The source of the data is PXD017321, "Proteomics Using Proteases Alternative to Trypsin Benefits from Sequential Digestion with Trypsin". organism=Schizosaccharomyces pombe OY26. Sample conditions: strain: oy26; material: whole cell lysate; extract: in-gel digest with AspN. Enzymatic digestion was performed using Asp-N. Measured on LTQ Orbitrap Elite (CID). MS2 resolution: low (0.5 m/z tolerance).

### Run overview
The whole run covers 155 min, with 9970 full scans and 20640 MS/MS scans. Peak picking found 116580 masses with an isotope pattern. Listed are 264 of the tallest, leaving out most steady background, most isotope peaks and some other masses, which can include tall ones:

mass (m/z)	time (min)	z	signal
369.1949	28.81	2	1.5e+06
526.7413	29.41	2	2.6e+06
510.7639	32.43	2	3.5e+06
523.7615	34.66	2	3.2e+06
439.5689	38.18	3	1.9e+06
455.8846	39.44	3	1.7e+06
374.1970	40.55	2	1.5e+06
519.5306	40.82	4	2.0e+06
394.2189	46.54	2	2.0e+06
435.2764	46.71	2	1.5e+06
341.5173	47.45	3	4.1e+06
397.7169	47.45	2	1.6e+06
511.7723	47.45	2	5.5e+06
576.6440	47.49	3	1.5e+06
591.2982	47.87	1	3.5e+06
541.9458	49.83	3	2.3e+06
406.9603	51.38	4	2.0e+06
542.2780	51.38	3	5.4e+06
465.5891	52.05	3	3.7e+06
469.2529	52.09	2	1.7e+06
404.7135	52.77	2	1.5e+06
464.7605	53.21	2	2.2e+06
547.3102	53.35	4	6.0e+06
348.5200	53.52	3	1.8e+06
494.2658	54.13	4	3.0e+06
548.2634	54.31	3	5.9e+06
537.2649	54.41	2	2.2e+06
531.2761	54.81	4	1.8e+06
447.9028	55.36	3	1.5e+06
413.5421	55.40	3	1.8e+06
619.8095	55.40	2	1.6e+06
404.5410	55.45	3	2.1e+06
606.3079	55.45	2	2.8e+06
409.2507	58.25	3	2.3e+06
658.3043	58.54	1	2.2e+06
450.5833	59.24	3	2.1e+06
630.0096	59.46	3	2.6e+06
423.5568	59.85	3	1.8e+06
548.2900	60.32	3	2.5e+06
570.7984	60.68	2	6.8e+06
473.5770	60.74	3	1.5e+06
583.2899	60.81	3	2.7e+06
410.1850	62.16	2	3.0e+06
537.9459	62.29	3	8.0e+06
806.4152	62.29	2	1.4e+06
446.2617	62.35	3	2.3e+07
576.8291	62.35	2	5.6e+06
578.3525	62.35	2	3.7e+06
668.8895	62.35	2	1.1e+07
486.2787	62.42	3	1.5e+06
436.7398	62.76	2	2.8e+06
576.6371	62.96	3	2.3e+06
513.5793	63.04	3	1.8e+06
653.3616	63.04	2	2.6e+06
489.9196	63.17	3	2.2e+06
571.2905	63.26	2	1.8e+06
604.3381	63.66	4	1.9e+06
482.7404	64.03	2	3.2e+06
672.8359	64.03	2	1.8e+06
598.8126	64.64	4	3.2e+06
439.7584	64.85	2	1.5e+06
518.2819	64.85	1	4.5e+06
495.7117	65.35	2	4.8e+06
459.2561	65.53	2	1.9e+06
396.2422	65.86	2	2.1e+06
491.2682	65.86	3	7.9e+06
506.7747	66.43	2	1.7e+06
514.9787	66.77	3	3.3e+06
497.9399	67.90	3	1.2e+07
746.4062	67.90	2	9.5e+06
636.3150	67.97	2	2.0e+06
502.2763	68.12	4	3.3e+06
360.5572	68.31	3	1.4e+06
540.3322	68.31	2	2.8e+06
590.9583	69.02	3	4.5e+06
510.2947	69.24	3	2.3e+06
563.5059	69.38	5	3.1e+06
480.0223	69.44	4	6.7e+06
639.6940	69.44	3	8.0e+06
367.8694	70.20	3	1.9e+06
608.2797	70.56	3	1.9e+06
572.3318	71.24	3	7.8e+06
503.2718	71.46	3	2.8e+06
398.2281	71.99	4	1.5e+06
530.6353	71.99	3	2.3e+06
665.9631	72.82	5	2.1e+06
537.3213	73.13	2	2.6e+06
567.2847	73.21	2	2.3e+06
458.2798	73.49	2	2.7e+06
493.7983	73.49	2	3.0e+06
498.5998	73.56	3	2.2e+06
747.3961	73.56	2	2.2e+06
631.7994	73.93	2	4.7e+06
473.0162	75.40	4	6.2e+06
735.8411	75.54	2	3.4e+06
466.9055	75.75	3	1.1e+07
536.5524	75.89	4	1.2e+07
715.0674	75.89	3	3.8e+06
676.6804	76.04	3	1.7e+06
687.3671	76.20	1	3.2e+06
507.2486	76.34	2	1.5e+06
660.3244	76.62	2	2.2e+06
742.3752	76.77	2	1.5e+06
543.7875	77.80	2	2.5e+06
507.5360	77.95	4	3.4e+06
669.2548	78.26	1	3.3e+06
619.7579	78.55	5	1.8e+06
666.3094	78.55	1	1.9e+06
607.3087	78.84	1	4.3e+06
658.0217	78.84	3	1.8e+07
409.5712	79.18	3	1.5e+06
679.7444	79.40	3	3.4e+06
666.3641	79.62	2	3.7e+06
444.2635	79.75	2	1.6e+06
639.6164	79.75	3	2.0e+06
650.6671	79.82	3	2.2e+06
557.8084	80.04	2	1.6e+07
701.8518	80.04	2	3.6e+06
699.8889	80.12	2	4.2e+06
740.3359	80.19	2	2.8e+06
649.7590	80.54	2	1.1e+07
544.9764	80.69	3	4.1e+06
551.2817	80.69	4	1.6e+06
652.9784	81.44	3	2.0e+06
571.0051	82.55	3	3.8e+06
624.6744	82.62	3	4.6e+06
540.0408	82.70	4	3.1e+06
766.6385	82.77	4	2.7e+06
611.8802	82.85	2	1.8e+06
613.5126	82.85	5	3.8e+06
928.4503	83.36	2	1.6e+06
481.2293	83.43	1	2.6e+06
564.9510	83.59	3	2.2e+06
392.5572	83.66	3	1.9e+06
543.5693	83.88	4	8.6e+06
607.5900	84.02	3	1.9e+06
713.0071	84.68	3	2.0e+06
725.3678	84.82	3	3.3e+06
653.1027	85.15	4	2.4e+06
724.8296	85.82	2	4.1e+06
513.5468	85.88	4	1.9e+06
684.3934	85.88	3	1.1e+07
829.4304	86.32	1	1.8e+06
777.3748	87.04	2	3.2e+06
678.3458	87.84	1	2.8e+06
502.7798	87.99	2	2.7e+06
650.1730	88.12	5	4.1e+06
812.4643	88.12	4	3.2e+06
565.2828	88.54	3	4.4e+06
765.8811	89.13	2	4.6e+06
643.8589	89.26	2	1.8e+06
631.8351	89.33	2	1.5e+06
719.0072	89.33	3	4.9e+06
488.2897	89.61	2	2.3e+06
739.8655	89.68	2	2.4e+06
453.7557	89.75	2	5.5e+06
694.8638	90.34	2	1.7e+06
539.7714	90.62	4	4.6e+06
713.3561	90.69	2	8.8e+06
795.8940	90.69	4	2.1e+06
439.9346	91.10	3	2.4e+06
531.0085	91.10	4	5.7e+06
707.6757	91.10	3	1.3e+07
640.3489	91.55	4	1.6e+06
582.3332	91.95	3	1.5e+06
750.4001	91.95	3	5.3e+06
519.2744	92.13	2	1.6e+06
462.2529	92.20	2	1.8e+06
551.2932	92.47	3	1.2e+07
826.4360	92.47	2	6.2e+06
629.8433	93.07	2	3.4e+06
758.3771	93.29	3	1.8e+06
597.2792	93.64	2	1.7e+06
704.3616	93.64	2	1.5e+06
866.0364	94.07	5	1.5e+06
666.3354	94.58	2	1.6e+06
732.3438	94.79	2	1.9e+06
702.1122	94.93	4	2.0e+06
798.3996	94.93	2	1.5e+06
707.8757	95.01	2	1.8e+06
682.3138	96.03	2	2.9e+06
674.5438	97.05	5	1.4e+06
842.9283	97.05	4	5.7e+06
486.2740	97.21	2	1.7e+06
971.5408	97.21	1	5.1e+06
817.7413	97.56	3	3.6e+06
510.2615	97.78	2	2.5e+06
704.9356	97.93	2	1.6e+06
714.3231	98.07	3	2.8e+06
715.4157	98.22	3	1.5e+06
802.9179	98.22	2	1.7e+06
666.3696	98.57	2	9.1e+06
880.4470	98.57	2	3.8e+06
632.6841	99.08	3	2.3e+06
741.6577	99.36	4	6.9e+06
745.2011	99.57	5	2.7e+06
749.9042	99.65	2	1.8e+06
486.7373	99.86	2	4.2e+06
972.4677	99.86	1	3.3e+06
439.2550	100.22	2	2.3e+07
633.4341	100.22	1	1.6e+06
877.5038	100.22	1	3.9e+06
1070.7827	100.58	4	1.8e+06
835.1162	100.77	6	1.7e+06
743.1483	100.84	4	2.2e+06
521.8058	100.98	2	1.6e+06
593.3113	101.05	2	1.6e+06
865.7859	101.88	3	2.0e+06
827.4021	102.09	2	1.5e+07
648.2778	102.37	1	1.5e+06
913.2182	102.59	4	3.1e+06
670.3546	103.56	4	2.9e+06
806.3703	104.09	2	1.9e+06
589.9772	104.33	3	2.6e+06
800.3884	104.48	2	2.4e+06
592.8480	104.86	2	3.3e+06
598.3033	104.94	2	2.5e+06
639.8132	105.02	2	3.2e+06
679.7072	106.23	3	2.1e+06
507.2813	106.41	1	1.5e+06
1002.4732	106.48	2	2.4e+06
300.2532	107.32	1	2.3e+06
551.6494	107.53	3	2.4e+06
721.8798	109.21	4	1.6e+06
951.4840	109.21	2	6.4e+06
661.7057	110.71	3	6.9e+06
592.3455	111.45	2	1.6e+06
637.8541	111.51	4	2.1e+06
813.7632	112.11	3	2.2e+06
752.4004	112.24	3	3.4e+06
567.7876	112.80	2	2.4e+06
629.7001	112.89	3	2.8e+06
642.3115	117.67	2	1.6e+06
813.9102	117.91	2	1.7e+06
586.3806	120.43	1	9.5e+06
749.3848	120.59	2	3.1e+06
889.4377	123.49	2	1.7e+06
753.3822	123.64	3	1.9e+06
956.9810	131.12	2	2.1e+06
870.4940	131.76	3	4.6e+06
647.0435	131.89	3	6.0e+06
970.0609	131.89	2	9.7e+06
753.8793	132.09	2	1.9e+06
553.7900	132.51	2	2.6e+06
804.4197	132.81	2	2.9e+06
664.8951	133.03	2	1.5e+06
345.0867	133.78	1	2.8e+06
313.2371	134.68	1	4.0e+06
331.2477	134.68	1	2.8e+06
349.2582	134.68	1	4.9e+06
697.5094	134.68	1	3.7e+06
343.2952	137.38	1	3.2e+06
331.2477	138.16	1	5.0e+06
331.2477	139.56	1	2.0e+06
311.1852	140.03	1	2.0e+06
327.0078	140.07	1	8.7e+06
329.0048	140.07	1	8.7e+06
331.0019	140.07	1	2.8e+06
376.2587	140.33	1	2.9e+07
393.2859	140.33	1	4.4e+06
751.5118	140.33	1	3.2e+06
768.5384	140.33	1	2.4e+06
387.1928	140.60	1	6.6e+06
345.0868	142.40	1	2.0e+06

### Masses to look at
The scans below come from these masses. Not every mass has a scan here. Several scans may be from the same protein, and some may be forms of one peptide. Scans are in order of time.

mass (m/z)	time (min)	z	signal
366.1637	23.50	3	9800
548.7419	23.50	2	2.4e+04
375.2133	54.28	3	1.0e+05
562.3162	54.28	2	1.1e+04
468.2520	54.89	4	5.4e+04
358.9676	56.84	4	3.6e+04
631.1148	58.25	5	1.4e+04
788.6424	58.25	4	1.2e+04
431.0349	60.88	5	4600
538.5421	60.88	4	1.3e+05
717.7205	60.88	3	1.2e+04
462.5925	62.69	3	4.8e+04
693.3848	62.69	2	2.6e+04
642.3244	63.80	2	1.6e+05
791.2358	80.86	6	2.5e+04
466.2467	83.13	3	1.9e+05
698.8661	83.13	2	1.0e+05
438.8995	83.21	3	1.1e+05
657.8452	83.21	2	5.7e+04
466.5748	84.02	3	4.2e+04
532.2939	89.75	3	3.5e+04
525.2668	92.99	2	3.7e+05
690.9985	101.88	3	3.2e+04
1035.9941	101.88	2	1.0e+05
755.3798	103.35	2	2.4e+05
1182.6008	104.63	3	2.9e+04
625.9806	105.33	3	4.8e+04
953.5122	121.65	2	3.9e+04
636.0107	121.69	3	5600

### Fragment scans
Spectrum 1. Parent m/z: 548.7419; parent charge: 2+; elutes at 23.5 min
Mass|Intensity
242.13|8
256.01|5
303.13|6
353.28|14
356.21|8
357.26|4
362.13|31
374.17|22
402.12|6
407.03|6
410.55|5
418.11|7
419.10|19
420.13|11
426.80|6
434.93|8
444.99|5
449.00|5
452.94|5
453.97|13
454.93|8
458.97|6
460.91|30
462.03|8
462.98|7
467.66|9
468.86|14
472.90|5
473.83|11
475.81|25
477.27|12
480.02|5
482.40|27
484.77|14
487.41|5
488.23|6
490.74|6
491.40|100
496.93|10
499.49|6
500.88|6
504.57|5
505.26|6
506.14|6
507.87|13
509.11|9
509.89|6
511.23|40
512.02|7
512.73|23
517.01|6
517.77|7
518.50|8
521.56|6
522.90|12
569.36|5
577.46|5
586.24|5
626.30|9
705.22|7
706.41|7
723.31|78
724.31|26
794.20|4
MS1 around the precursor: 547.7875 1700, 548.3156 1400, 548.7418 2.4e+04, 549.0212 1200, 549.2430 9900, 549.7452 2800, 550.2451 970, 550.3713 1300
Sequences that fit:
- DGSNPDHARQ 99%
Source protein: Catalase (cta1, P55306)
Ion assignments:
| m/z | ion |
|---|---|
| 303.13 | y2 |
| 511.23 | y4 |
| 626.30 | y5 |
| 723.31 | y6 |
| 419.10 | y7^2+ |
| 491.40 | y9^2+ |
| 586.24 | b6 |
| 794.20 | b8 |
| 475.81 | b9^2+ |
| 356.21 | y3-H2O |
| 242.13 | b3-H2O |
| 705.22 | b7-H2O |
| 362.13 | y6^2+ or b7^2+ |
| 374.17 | y3 or b4 |
| 724.31 | y6 iso1 |

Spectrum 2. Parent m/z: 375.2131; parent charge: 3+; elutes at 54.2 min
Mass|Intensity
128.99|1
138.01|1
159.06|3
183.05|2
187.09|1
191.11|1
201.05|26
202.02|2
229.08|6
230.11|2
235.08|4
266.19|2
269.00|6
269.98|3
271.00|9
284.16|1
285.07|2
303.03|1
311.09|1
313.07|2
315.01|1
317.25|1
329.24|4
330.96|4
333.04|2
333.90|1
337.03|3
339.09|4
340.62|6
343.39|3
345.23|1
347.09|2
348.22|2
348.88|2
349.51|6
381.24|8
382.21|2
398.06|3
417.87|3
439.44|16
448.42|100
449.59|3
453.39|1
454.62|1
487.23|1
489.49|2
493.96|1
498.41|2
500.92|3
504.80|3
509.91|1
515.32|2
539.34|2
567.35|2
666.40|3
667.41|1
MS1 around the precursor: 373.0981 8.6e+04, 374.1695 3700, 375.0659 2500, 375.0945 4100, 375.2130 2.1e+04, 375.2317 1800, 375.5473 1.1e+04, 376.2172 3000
Sequences that fit:
- DLTKVWPHK 99%
Source protein: Catalase (cta1, P55306)
Ion assignments:
| m/z | ion |
|---|---|
| 381.24 | y3 |
| 666.40 | y5 |
| 448.42 | y7^2+ |
| 504.80 | y8^2+ |
| 229.08 | b2 |
| 489.49 | b8^2+ |
| 439.44 | y7-H2O^2+ |
| 271.00 | b5-NH3^2+ |
| 201.05 | a2 |
| 159.06 | W immonium |
| 382.21 | y3 iso1 |
| 667.41 | y5 iso1 |

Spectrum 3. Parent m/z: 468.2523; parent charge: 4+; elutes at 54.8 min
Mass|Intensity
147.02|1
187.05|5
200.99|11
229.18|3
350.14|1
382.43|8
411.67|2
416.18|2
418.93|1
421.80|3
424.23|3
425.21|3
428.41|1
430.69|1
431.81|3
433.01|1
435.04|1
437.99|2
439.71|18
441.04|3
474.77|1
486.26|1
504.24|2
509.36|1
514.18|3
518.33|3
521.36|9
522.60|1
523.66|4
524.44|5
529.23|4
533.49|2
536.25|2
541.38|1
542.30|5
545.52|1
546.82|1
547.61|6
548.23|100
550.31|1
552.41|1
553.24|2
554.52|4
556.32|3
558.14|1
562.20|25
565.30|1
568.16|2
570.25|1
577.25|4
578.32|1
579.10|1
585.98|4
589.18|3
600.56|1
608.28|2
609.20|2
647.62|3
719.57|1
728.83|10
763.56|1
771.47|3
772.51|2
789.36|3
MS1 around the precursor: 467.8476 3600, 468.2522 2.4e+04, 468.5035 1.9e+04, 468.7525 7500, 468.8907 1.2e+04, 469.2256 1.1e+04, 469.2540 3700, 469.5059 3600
Sequences that fit:
- DLGYKC[Carbamidomethyl]KLEPLKTHPA 99%
Source protein: Signal recognition particle sec65 subunit (sec65, O94407)
Ion assignments:
| m/z | ion |
|---|---|
| 187.05 | y2 |
| 382.43 | y7^2+ |
| 647.62 | y11^2+ |
| 548.23 | y14^3+ |
| 229.18 | b2 |
| 577.25 | b5 |
| 554.52 | b9^2+ |
| 562.20 | b14^3+ |
| 200.99 | a2 |
| 578.32 | b5 iso1 |

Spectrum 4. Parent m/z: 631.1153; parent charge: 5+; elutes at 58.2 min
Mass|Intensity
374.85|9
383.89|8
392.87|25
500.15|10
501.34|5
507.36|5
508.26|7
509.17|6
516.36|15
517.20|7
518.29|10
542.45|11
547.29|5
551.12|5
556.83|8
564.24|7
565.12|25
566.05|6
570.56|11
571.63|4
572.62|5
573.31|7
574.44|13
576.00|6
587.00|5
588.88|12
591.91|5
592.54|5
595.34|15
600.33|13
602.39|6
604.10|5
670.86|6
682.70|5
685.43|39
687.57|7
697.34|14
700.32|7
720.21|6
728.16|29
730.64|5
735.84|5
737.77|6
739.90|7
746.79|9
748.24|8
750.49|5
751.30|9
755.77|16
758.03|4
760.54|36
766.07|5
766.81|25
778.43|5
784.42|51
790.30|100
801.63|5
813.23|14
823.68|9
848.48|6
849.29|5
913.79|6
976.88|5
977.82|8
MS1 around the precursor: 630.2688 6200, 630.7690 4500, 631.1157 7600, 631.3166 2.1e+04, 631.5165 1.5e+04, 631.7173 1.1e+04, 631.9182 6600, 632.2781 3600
Sequences that fit:
- DSSKPIEEKPMPDLGAEQKESAPSSTKPAP 90%
Source protein: Probable dihydrolipoyllysine-residue succinyltransferase component of 2-oxoglutarate dehydrogenase complex, mitochondrial (kgd2, O94681)
Ion assignments:
| m/z | ion |
|---|---|
| 600.33 | y6 |
| 784.42 | y8 |
| 392.87 | y8^2+ |
| 728.16 | b13^2+ |
| 813.23 | b15^2+ |
| 542.45 | b15^3+ |
| 848.48 | b16^2+ |
| 790.30 | b22^3+ |

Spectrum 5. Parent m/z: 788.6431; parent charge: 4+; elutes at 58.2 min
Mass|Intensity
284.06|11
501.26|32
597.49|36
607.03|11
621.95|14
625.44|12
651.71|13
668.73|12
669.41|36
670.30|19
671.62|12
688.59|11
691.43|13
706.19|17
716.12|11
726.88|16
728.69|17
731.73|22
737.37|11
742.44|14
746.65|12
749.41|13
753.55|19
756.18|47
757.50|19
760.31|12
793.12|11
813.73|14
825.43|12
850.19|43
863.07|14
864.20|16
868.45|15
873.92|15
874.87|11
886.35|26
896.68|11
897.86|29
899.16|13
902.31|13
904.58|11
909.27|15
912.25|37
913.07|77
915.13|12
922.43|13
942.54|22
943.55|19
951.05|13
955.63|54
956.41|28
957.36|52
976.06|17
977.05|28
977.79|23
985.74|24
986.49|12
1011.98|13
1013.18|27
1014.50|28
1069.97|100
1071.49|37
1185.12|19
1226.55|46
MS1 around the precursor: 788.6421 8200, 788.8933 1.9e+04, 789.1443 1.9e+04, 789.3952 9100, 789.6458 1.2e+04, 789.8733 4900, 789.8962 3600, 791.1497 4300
Sequences that fit:
- DSSKPIEEKPMPDLGAEQKESAPSSTKPAP 90%
Source protein: Probable dihydrolipoyllysine-residue succinyltransferase component of 2-oxoglutarate dehydrogenase complex, mitochondrial (kgd2, O94681)
Ion assignments:
| m/z | ion |
|---|---|
| 284.06 | y3 |
| 942.54 | y10 |
| 1071.49 | y11 |
| 793.12 | y16^2+ |
| 955.63 | y19^2+ |
| 1069.97 | y21^2+ |
| 756.18 | y22^3+ |
| 912.25 | y26^3+ |
| 757.50 | b7 |
| 886.35 | b8 |
| 1014.50 | b9 |
| 621.95 | b11^2+ |
| 913.07 | b17^2+ |
| 977.05 | b18^2+ |
| 868.45 | b8-H2O |

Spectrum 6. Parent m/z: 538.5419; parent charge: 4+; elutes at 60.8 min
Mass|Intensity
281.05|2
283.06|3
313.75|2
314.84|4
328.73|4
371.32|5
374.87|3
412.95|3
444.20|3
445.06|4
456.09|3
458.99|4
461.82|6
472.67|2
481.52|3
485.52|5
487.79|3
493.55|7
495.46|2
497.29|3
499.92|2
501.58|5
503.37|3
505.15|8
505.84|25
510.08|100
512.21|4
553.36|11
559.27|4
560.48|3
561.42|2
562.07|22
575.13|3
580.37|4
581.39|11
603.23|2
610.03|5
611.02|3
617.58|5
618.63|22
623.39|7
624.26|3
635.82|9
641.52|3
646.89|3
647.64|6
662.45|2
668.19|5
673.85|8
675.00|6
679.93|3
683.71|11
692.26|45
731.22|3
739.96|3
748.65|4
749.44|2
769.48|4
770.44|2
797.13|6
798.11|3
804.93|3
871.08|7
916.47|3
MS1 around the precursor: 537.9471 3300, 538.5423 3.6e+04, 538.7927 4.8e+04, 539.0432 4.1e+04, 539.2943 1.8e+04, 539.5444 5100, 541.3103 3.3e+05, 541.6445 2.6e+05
Sequences that fit:
- DPAKFPLFIHTQKRNPQN 99%
Source protein: Catalase (cta1, P55306)
Ion assignments:
| m/z | ion |
|---|---|
| 562.07 | y9^2+ |
| 618.63 | y10^2+ |
| 692.26 | y11^2+ |
| 559.27 | b5 |
| 769.48 | b7 |
| 916.47 | b8 |
| 770.44 | b7 iso1 |

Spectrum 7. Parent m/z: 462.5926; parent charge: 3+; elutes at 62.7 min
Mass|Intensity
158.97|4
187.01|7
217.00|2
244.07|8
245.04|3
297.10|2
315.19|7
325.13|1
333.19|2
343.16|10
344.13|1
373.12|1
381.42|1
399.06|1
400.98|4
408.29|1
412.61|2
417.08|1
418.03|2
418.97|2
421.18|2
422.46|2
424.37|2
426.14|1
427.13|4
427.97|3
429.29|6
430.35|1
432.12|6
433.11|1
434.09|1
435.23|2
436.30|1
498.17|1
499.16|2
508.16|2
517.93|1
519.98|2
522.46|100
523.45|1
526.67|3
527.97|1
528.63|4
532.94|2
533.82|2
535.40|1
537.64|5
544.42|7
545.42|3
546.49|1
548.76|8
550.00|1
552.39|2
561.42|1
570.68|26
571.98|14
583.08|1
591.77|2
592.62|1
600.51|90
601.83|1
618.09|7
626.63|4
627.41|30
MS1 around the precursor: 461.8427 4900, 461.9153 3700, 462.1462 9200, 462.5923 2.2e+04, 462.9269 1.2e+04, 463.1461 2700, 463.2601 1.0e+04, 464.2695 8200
Sequences that fit:
- DAGVLKEQLVKEG 99%
Source protein: Probable dihydrolipoyllysine-residue succinyltransferase component of 2-oxoglutarate dehydrogenase complex, mitochondrial (kgd2, O94681)
Ion assignments:
| m/z | ion |
|---|---|
| 333.19 | y3 |
| 522.46 | y9^2+ |
| 571.98 | y10^2+ |
| 600.51 | y11^2+ |
| 244.07 | b3 |
| 343.16 | b4 |
| 421.18 | b8^2+ |
| 158.97 | a2 |

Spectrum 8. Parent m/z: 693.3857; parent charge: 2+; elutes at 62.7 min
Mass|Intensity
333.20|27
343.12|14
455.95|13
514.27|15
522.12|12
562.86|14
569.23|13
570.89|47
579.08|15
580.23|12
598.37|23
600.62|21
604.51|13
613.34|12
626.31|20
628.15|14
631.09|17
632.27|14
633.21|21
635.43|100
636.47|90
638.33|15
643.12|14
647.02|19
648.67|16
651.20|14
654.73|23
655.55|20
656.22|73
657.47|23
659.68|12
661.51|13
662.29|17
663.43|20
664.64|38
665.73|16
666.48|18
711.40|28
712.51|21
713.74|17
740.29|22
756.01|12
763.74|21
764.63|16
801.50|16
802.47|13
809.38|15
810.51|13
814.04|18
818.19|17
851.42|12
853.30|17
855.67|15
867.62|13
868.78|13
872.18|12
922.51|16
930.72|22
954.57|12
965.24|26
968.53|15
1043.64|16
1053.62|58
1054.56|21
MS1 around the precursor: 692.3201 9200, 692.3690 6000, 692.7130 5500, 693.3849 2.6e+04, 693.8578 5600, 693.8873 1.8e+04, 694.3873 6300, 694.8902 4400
The same neutral mass as scan 7, in a different charge state and at about the same time. The peaks in common include that scan's b4, y3 and y11^2+.
Sequences that fit:
- DAGVLKEQLVKEG 99%
Source protein: Probable dihydrolipoyllysine-residue succinyltransferase component of 2-oxoglutarate dehydrogenase complex, mitochondrial (kgd2, O94681)
Ion assignments:
| m/z | ion |
|---|---|
| 333.20 | y3 |
| 930.72 | y8 |
| 1043.64 | y9 |
| 600.62 | y11^2+ |
| 343.12 | b4 |
| 954.57 | b9 |
| 1053.62 | b10 |
| 656.22 | b12^2+ |
| 1054.56 | b10 iso1 |

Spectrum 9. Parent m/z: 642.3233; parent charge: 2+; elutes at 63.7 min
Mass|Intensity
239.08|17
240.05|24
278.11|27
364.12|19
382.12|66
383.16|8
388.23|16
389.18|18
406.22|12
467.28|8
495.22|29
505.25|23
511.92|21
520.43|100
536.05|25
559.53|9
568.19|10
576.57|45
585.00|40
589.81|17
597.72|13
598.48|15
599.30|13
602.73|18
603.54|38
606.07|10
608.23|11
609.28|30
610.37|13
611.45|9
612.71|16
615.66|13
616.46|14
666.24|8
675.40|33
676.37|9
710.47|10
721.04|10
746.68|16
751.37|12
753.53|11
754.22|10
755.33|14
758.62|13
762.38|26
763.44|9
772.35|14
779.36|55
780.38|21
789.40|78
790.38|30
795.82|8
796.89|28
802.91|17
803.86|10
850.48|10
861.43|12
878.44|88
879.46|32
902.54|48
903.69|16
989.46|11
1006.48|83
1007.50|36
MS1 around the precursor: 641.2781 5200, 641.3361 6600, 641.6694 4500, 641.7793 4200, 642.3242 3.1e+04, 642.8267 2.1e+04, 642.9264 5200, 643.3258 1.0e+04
Sequences that fit:
- DEHINGLVQKM 99%
Source protein: Large ribosomal subunit protein uL30B (rpl702, P25457)
Ion assignments:
| m/z | ion |
|---|---|
| 278.11 | y2 |
| 406.22 | y3 |
| 505.25 | y4 |
| 675.40 | y6 |
| 789.40 | y7 |
| 902.54 | y8 |
| 520.43 | y9^2+ |
| 585.00 | y10^2+ |
| 382.12 | b3 |
| 495.22 | b4 |
| 609.28 | b5 |
| 666.24 | b6 |
| 779.36 | b7 |
| 878.44 | b8 |
| 1006.48 | b9 |
| 388.23 | y3-H2O |
| 389.18 | y3-NH3 |
| 772.35 | y7-NH3 |
| 364.12 | b3-H2O |
| 861.43 | b8-NH3 |
| 989.46 | b9-NH3 |
| 467.28 | a4 |
| 383.16 | b3 iso1 |
| 610.37 | b5 iso1 |
| 676.37 | y6 iso1 |
| 780.38 | b7 iso1 |
| 790.38 | y7 iso1 |
| 879.46 | b8 iso1 |
| 903.69 | y8 iso1 |
| 1007.50 | b9 iso1 |

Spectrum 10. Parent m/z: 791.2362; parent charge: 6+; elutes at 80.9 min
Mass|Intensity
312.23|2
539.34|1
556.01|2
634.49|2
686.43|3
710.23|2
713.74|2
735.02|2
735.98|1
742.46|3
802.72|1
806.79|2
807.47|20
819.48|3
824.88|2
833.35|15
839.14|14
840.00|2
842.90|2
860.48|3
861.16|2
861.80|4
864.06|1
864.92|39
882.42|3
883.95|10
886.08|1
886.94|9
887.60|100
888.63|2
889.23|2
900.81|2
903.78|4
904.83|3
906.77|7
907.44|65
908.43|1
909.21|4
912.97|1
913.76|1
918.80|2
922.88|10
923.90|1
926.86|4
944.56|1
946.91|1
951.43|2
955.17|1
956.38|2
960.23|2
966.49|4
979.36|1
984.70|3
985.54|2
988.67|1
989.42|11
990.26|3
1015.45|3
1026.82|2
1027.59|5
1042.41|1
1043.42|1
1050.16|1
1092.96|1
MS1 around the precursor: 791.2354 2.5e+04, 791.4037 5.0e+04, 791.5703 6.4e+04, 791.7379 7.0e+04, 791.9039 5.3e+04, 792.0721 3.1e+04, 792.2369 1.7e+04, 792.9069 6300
Sequences that fit:
- DPVLQVRTFSYPDTHRHRLGANFEQIPVNSPKC[Carbamidomethyl]PVFNYSR 90%
Source protein: Catalase (cta1, P55306)
Ion assignments:
| m/z | ion |
|---|---|
| 686.43 | y5 |
| 882.42 | y7 |
| 833.35 | y14^2+ |
| 989.42 | b25^3+ |

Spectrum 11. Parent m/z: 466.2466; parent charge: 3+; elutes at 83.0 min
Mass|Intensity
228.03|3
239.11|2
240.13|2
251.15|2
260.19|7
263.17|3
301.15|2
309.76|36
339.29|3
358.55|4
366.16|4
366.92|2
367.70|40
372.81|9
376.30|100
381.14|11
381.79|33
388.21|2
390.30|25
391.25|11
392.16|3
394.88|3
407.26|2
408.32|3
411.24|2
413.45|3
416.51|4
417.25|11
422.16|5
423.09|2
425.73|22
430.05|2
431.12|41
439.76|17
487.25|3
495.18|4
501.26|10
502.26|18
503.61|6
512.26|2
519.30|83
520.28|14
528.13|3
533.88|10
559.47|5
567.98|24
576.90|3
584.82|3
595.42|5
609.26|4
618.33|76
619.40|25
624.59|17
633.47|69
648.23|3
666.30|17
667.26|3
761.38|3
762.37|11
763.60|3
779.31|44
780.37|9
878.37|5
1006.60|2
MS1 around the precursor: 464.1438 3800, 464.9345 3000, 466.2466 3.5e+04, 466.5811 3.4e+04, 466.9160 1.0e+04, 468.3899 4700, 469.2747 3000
Compared with scan 9, this peptide measures about 113.09 Da heavier. Recurring here: scan 9's b4, b5, b6, b7, b8 and b9. Moved by the same mass, divided by the ion's charge: scan 9's y2 to 391.25 (y3 here), y3 to 519.30 (y4 here), y4 to 618.33 (y5 here), y9^2+ to 576.90 (y10^2+ here).
Sequences that fit:
- DEHINGLVQKML 99%
Source protein: Large ribosomal subunit protein uL30B (rpl702, P25457)
Ion assignments:
| m/z | ion |
|---|---|
| 263.17 | y2 |
| 391.25 | y3 |
| 519.30 | y4 |
| 260.19 | y4^2+ |
| 618.33 | y5 |
| 309.76 | y5^2+ |
| 366.16 | y6^2+ |
| 394.88 | y7^2+ |
| 576.90 | y10^2+ |
| 495.18 | b4 |
| 609.26 | b5 |
| 666.30 | b6 |
| 779.31 | b7 |
| 390.30 | b7^2+ |
| 878.37 | b8 |
| 439.76 | b8^2+ |
| 1006.60 | b9 |
| 567.98 | b10^2+ |
| 633.47 | b11^2+ |
| 501.26 | y4-H2O |
| 502.26 | y4-NH3 |
| 648.23 | b6-H2O |
| 761.38 | b7-H2O |
| 762.37 | b7-NH3 |
| 381.14 | b7-H2O^2+ |
| 624.59 | b11-H2O^2+ |
| 392.16 | y3 iso1 |
| 520.28 | y4 iso1 |
| 619.40 | y5 iso1 |
| 667.26 | b6 iso1 |
| 780.37 | b7 iso1 |

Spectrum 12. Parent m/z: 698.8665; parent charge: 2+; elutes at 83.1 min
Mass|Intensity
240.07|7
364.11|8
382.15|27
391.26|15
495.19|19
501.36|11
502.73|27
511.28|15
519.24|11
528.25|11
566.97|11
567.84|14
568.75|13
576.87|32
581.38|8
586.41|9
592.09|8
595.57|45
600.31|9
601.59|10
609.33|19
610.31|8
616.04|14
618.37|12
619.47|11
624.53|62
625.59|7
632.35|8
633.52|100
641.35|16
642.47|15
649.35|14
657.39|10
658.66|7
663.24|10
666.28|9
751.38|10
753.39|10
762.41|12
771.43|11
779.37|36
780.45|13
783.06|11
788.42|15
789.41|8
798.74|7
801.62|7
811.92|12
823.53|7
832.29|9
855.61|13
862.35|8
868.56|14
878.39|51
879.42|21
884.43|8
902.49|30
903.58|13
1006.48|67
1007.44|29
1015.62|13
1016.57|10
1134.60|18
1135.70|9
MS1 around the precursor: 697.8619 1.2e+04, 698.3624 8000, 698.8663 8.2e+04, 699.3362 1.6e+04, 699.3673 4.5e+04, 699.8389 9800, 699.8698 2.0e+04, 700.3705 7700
The same neutral mass as scan 11, at another charge and at about the same time. Recurring here: scan 11's b7, b8, b9, b11^2+, y3, y4, y5 and y10^2+.
Sequences that fit:
- DEHINGLVQKML 99%
Source protein: Large ribosomal subunit protein uL30B (rpl702, P25457)
Ion assignments:
| m/z | ion |
|---|---|
| 391.26 | y3 |
| 519.24 | y4 |
| 618.37 | y5 |
| 788.42 | y7 |
| 902.49 | y8 |
| 1015.62 | y9 |
| 576.87 | y10^2+ |
| 641.35 | y11^2+ |
| 382.15 | b3 |
| 495.19 | b4 |
| 609.33 | b5 |
| 666.28 | b6 |
| 779.37 | b7 |
| 878.39 | b8 |
| 1006.48 | b9 |
| 1134.60 | b10 |
| 633.52 | b11^2+ |
| 501.36 | y4-H2O |
| 600.31 | y5-H2O |
| 771.43 | y7-NH3 |
| 632.35 | y11-H2O^2+ |
| 364.11 | b3-H2O |
| 592.09 | b5-NH3 |
| 649.35 | b6-NH3 |
| 762.41 | b7-NH3 |
| 751.38 | a7 |
| 610.31 | b5 iso1 |
| 780.45 | b7 iso1 |
| 789.41 | y7 iso1 |
| 879.42 | b8 iso1 |
| 903.58 | y8 iso1 |
| 1007.44 | b9 iso1 |
| 1016.57 | y9 iso1 |
| 1135.70 | b10 iso1 |

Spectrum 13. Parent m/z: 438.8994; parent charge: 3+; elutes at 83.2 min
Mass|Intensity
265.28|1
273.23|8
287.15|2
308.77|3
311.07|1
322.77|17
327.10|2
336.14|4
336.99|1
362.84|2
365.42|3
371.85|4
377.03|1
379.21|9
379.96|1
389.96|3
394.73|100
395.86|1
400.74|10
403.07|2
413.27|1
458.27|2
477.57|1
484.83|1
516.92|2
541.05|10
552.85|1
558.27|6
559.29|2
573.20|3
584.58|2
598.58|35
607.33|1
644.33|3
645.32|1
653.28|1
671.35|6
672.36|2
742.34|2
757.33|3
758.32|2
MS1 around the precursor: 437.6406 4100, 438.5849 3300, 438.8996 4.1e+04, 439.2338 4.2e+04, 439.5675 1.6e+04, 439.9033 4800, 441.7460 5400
Sequences that fit:
- DPRGFALKFYT 99%
Source protein: Catalase (cta1, P55306)
Ion assignments:
| m/z | ion |
|---|---|
| 558.27 | y4 |
| 671.35 | y5 |
| 336.14 | y5^2+ |
| 742.34 | y6 |
| 371.85 | y6^2+ |
| 400.74 | y10^3+ |
| 573.20 | b5 |
| 287.15 | b5^2+ |
| 644.33 | b6 |
| 322.77 | b6^2+ |
| 757.33 | b7 |
| 379.21 | b7^2+ |
| 598.58 | b10^2+ |
| 394.73 | y10-H2O^3+ |
| 559.29 | y4 iso1 |
| 645.32 | b6 iso1 |
| 672.36 | y5 iso1 |
| 758.32 | b7 iso1 |

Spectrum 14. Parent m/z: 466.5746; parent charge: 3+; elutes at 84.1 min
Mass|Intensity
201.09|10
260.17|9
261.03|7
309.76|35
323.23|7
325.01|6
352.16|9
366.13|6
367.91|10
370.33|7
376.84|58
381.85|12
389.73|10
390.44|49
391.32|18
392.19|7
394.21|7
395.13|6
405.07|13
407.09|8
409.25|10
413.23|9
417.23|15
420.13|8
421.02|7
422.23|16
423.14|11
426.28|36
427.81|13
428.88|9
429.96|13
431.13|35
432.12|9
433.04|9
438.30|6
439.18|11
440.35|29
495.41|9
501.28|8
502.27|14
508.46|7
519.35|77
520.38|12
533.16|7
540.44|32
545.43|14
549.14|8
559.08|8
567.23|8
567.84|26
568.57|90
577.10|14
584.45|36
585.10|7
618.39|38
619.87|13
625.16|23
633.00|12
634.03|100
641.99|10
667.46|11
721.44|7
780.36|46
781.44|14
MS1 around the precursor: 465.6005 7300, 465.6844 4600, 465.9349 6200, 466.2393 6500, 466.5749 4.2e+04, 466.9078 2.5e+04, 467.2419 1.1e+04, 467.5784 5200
Relative to scan 11, the neutral mass is about 0.98 Da heavier. Recurring here: that scan's y4, y5, y5^2+ and y6^2+.
Sequences that fit:
- DEHIN[Deamidated]GLVQKML 95%
Source protein: Large ribosomal subunit protein uL30B (rpl702, P25457)
Ion assignments:
| m/z | ion |
|---|---|
| 519.35 | y4 |
| 618.39 | y5 |
| 309.76 | y5^2+ |
| 366.13 | y6^2+ |
| 641.99 | y11^2+ |
| 667.46 | b6 |
| 780.36 | b7 |
| 440.35 | b8^2+ |
| 568.57 | b10^2+ |
| 634.03 | b11^2+ |
| 501.28 | y4-H2O |
| 502.27 | y4-NH3 |
| 495.41 | b4 or b9-H2O^2+ |
| 520.38 | y4 iso1 |
| 781.44 | b7 iso1 |

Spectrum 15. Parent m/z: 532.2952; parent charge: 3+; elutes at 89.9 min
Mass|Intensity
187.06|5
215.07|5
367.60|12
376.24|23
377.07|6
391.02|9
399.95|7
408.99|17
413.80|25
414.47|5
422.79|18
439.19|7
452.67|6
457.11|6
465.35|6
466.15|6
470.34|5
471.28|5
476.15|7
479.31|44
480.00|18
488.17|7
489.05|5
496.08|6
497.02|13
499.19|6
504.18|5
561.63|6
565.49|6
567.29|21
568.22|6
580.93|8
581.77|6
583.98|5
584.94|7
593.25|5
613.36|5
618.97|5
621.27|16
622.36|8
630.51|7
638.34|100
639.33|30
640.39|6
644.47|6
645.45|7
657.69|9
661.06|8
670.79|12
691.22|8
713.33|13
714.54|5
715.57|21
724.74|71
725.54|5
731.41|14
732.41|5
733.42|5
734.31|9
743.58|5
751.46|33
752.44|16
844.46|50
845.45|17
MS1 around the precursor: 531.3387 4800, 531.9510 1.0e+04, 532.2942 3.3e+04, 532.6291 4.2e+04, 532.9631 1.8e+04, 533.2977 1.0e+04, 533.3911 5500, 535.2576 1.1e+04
Sequences that fit:
- DVKTLSSLLAKYQE 99%
Source protein: Thioredoxin-2, mitochondrial (trx2, O94504)
Ion assignments:
| m/z | ion |
|---|---|
| 439.19 | y3 |
| 567.29 | y4 |
| 638.34 | y5 |
| 751.46 | y6 |
| 376.24 | y6^2+ |
| 215.07 | b2 |
| 644.47 | b6 |
| 731.41 | b7 |
| 844.46 | b8 |
| 422.79 | b8^2+ |
| 479.31 | b9^2+ |
| 724.74 | b13^2+ |
| 621.27 | y5-NH3 |
| 734.31 | y6-NH3 |
| 413.80 | b8-H2O^2+ |
| 715.57 | b13-H2O^2+ |
| 568.22 | y4 iso1 |
| 622.36 | y5-NH3 iso1 |
| 639.33 | y5 iso1 |
| 732.41 | b7 iso1 |
| 752.44 | y6 iso1 |
| 845.45 | b8 iso1 |

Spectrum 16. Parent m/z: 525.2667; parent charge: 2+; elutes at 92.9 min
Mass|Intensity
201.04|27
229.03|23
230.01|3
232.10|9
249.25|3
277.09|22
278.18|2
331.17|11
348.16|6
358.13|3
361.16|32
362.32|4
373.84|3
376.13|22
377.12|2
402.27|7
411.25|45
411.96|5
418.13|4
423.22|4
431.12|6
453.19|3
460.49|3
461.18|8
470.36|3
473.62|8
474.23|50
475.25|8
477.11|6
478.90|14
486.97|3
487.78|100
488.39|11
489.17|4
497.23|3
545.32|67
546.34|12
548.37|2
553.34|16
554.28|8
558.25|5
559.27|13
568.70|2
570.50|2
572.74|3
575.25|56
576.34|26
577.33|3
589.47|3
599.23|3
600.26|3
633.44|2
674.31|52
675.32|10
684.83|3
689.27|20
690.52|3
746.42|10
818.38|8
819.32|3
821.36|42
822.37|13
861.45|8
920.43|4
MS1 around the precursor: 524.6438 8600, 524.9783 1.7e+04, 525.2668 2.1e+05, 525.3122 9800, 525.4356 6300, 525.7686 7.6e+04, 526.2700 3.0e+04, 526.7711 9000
Sequences that fit:
- DLFEAIERG 99%
Source protein: Catalase (cta1, P55306)
Ion assignments:
| m/z | ion |
|---|---|
| 232.10 | y2 |
| 361.16 | y3 |
| 474.23 | y4 |
| 545.32 | y5 |
| 674.31 | y6 |
| 821.36 | y7 |
| 411.25 | y7^2+ |
| 229.03 | b2 |
| 376.13 | b3 |
| 689.27 | b6 |
| 818.38 | b7 |
| 487.78 | b8^2+ |
| 358.13 | b3-H2O |
| 558.25 | b5-H2O |
| 201.04 | a2 |
| 348.16 | a3 |
| 362.32 | y3 iso1 |
| 377.12 | b3 iso1 |
| 475.25 | y4 iso1 |
| 546.34 | y5 iso1 |
| 675.32 | y6 iso1 |
| 819.32 | b7 iso1 |
| 822.37 | y7 iso1 |

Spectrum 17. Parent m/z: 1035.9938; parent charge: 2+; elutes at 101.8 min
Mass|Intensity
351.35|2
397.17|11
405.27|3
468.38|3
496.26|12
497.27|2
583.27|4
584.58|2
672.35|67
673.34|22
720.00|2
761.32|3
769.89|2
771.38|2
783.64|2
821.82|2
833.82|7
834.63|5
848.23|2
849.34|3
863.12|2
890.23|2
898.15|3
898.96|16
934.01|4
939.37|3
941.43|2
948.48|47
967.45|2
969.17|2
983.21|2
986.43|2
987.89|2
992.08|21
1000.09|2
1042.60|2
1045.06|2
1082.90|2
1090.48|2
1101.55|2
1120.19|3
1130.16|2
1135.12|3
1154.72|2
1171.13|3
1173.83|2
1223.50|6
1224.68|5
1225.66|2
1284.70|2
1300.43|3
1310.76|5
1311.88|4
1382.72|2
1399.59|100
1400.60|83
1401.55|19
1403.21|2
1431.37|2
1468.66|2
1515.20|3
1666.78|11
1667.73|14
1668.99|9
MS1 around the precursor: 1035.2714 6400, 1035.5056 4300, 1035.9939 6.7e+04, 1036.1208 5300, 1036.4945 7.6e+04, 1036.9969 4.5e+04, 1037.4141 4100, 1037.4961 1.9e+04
Sequences that fit:
- DIEQAGFSPSHMVPGIEVSA 90%
Source protein: Catalase (cta1, P55306)
Ion assignments:
| m/z | ion |
|---|---|
| 405.27 | y4 |
| 672.35 | y7 |
| 771.38 | y8 |
| 1223.50 | y12 |
| 1310.76 | y13 |
| 761.32 | b7 |
| 1300.43 | b12 |
| 1399.59 | b13 |
| 1666.78 | b16 |
| 468.38 | b4-H2O |
| 673.34 | y7 iso1 |
| 1224.68 | y12 iso1 |
| 1311.88 | y13 iso1 |
| 1400.60 | b13 iso1 |
| 1667.73 | b16 iso1 |

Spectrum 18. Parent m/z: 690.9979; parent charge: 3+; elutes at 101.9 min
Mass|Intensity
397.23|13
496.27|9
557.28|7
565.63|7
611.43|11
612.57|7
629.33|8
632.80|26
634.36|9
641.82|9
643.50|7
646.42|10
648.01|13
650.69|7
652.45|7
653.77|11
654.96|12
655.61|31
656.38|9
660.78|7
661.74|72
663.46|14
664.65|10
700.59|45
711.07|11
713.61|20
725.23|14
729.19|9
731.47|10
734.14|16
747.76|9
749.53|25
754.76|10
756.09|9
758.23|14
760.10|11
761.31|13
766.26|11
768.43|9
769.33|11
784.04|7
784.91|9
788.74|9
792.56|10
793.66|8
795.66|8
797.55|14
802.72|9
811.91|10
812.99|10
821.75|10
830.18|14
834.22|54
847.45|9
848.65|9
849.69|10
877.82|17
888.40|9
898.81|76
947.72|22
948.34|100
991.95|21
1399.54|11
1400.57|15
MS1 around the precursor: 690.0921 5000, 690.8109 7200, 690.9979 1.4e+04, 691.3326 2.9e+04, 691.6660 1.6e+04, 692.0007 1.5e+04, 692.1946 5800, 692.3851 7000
Sequences that fit:
- DIEQAGFSPSHMVPGIEVSA 99%
Source protein: Catalase (cta1, P55306)
Ion assignments:
| m/z | ion |
|---|---|
| 655.61 | y13^2+ |
| 758.23 | y15^2+ |
| 761.31 | b7 |
| 650.69 | b12^2+ |
| 1399.54 | b13 |
| 700.59 | b13^2+ |
| 834.22 | b16^2+ |
| 898.81 | b17^2+ |
| 948.34 | b18^2+ |
| 991.95 | b19^2+ |
| 641.82 | b12-H2O^2+ |
| 768.43 | b15-H2O^2+ |

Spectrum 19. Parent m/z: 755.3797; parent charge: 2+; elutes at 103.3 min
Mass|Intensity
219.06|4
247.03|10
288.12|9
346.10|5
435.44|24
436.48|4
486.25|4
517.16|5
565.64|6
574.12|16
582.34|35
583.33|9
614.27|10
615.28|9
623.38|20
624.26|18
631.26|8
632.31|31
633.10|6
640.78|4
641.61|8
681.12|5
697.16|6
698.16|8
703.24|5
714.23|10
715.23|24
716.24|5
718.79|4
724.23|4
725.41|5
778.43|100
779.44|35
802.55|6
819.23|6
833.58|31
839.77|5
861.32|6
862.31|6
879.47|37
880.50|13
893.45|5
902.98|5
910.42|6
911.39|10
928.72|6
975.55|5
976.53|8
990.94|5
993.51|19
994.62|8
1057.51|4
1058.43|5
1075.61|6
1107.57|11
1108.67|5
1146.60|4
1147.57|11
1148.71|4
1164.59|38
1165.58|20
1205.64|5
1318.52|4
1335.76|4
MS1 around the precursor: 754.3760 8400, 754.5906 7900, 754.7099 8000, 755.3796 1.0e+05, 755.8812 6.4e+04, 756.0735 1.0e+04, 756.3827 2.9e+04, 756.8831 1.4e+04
Sequences that fit:
- DMVGNNTPVFFLR 99%
Source protein: Catalase (cta1, P55306)
Ion assignments:
| m/z | ion |
|---|---|
| 288.12 | y2 |
| 435.44 | y3 |
| 582.34 | y4 |
| 778.43 | y6 |
| 879.47 | y7 |
| 993.51 | y8 |
| 1107.57 | y9 |
| 1164.59 | y10 |
| 632.31 | y11^2+ |
| 698.16 | y12^2+ |
| 247.03 | b2 |
| 346.10 | b3 |
| 517.16 | b5 |
| 631.26 | b6 |
| 1075.61 | b10 |
| 1335.76 | b12 |
| 975.55 | y8-H2O |
| 976.53 | y8-NH3 |
| 1146.60 | y10-H2O |
| 1147.57 | y10-NH3 |
| 623.38 | y11-H2O^2+ |
| 614.27 | b6-NH3 |
| 714.23 | b7-H2O |
| 715.23 | b7-NH3 |
| 910.42 | b9-H2O |
| 911.39 | b9-NH3 |
| 1057.51 | b10-H2O |
| 1058.43 | b10-NH3 |
| 1205.64 | b11-NH3 |
| 1318.52 | b12-NH3 |
| 219.06 | a2 |
| 436.48 | y3 iso1 |
| 583.33 | y4 iso1 |
| 716.24 | b7-NH3 iso1 |
| 779.44 | y6 iso1 |
| 880.50 | y7 iso1 |
| 994.62 | y8 iso1 |
| 1108.67 | y9 iso1 |
| 1148.71 | y10-NH3 iso1 |
| 1165.58 | y10 iso1 |

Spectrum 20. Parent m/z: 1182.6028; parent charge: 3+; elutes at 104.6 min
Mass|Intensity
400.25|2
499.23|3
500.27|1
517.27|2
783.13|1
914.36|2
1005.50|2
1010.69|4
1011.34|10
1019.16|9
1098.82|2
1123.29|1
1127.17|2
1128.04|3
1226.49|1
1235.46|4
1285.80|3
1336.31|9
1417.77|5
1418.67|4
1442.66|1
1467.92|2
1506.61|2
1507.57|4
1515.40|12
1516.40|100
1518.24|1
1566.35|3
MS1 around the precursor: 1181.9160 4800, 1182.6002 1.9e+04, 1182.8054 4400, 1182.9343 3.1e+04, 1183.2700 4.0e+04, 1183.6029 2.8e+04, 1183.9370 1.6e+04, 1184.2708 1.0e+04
Sequences that fit:
- DSNTVPVYTTNTGC[Carbamidomethyl]PIFNPMAAARVGKGGPVLLQ 60%
Source protein: Catalase (cta1, P55306), if the peptide is right
Ion assignments:
| m/z | ion |
|---|---|
| 1467.92 | y15 |
| 1127.17 | y22^2+ |
| 1515.40 | y29^2+ |
| 1010.69 | y29^3+ |
| 517.27 | b5 |
| 499.23 | b5-H2O |
| 500.27 | b5-H2O iso1 |

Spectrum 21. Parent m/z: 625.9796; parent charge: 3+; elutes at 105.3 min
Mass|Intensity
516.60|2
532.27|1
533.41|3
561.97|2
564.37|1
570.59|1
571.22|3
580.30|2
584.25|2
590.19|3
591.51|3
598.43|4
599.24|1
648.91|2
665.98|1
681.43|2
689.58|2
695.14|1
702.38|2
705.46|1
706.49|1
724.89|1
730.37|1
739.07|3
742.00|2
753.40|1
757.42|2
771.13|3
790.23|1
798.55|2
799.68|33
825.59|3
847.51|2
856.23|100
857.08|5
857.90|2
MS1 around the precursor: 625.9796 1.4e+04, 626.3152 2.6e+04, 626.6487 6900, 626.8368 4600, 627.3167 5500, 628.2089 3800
Sequences that fit:
- DPRGFALKFYTDEGIF 99%
Source protein: Catalase (cta1, P55306)
Ion assignments:
| m/z | ion |
|---|---|
| 598.43 | b10^2+ |
| 771.13 | b13^2+ |
| 799.68 | b14^2+ |
| 856.23 | b15^2+ |

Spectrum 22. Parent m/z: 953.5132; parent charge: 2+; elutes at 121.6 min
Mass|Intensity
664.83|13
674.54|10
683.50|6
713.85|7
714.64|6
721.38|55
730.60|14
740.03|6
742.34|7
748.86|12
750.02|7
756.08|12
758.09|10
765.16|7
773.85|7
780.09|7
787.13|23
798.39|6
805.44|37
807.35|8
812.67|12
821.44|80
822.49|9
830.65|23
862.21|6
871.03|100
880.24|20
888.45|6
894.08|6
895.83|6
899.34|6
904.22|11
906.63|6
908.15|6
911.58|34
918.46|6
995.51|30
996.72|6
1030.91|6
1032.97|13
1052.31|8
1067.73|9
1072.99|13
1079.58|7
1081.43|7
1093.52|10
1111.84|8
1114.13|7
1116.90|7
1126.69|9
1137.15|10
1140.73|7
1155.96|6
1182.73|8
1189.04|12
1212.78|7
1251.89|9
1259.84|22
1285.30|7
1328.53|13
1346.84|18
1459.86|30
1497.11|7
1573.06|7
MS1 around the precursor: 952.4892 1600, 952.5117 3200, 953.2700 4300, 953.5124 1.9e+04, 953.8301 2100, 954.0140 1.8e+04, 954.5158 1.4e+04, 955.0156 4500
Sequences that fit:
- DNAIIEAALGKYSILSVE 90%
Source protein: Large ribosomal subunit protein uL30B (rpl702, P25457)
Ion assignments:
| m/z | ion |
|---|---|
| 995.51 | y9 |
| 798.39 | b8 |
| 911.58 | b9 |
| 1259.84 | b12 |
| 1346.84 | b13 |
| 1459.86 | b14 |
| 730.60 | b14^2+ |
| 1573.06 | b15 |
| 787.13 | b15^2+ |
| 880.24 | b17^2+ |
| 1079.58 | b11-NH3 |

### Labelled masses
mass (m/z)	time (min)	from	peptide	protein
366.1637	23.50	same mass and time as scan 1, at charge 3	DGSNPDHARQ	cta1
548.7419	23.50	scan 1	DGSNPDHARQ	cta1
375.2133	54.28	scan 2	DLTKVWPHK	cta1
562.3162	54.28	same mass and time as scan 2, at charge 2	DLTKVWPHK	cta1
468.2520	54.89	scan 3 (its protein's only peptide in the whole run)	DLGYKC[Carbamidomethyl]KLEPLKTHPA	sec65 (rests on one peptide)
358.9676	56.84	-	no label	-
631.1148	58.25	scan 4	DSSKPIEEKPMPDLGAEQKESAPSSTKPAP	kgd2
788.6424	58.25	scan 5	DSSKPIEEKPMPDLGAEQKESAPSSTKPAP	kgd2
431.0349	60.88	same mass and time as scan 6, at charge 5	DPAKFPLFIHTQKRNPQN	cta1
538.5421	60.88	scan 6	DPAKFPLFIHTQKRNPQN	cta1
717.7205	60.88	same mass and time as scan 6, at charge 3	DPAKFPLFIHTQKRNPQN	cta1
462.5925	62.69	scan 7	DAGVLKEQLVKEG	kgd2
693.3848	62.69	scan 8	DAGVLKEQLVKEG	kgd2
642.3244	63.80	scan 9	DEHINGLVQKM	rpl702
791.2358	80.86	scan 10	DPVLQVRTFSYPDTHRHRLGANFEQIPVNSPKC[Carbamidomethyl]PVFNYSR	cta1
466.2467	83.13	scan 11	DEHINGLVQKML	rpl702
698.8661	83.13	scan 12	DEHINGLVQKML	rpl702
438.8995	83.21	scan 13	DPRGFALKFYT	cta1
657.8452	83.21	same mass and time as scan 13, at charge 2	DPRGFALKFYT	cta1
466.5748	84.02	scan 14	DEHIN[Deamidated]GLVQKML	rpl702
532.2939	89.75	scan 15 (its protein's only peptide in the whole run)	DVKTLSSLLAKYQE	trx2 (rests on one peptide)
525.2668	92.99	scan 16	DLFEAIERG	cta1
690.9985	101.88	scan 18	DIEQAGFSPSHMVPGIEVSA	cta1
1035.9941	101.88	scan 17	DIEQAGFSPSHMVPGIEVSA	cta1
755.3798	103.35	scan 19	DMVGNNTPVFFLR	cta1
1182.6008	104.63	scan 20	DSNTVPVYTTNTGC[Carbamidomethyl]PIFNPMAAARVGKGGPVLLQ (uncertain)	cta1, if the peptide is right
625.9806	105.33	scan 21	DPRGFALKFYTDEGIF	cta1
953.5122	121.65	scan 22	DNAIIEAALGKYSILSVE	rpl702
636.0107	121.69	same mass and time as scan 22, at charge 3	DNAIIEAALGKYSILSVE	rpl702

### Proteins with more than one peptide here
- Scans 1, 2, 6, 10, 13, 16, 17, 18, 19 and 21: 9 peptides of Catalase (cta1, P55306). These scans cover residues 113-159, 240-258, 284-292 and 314-373 of its 512 residues. Scan 20 may belong here too.
- Scans 4, 5, 7 and 8: 2 peptides of Probable dihydrolipoyllysine-residue succinyltransferase component of 2-oxoglutarate dehydrogenase complex, mitochondrial (kgd2, O94681). These scans cover residues 92-104 and 151-180 of its 452 residues.
- Scans 9, 11, 12, 14 and 22: 3 peptides of Large ribosomal subunit protein uL30B (rpl702, P25457). These scans cover residues 172-189 and 239-250 of its 250 residues.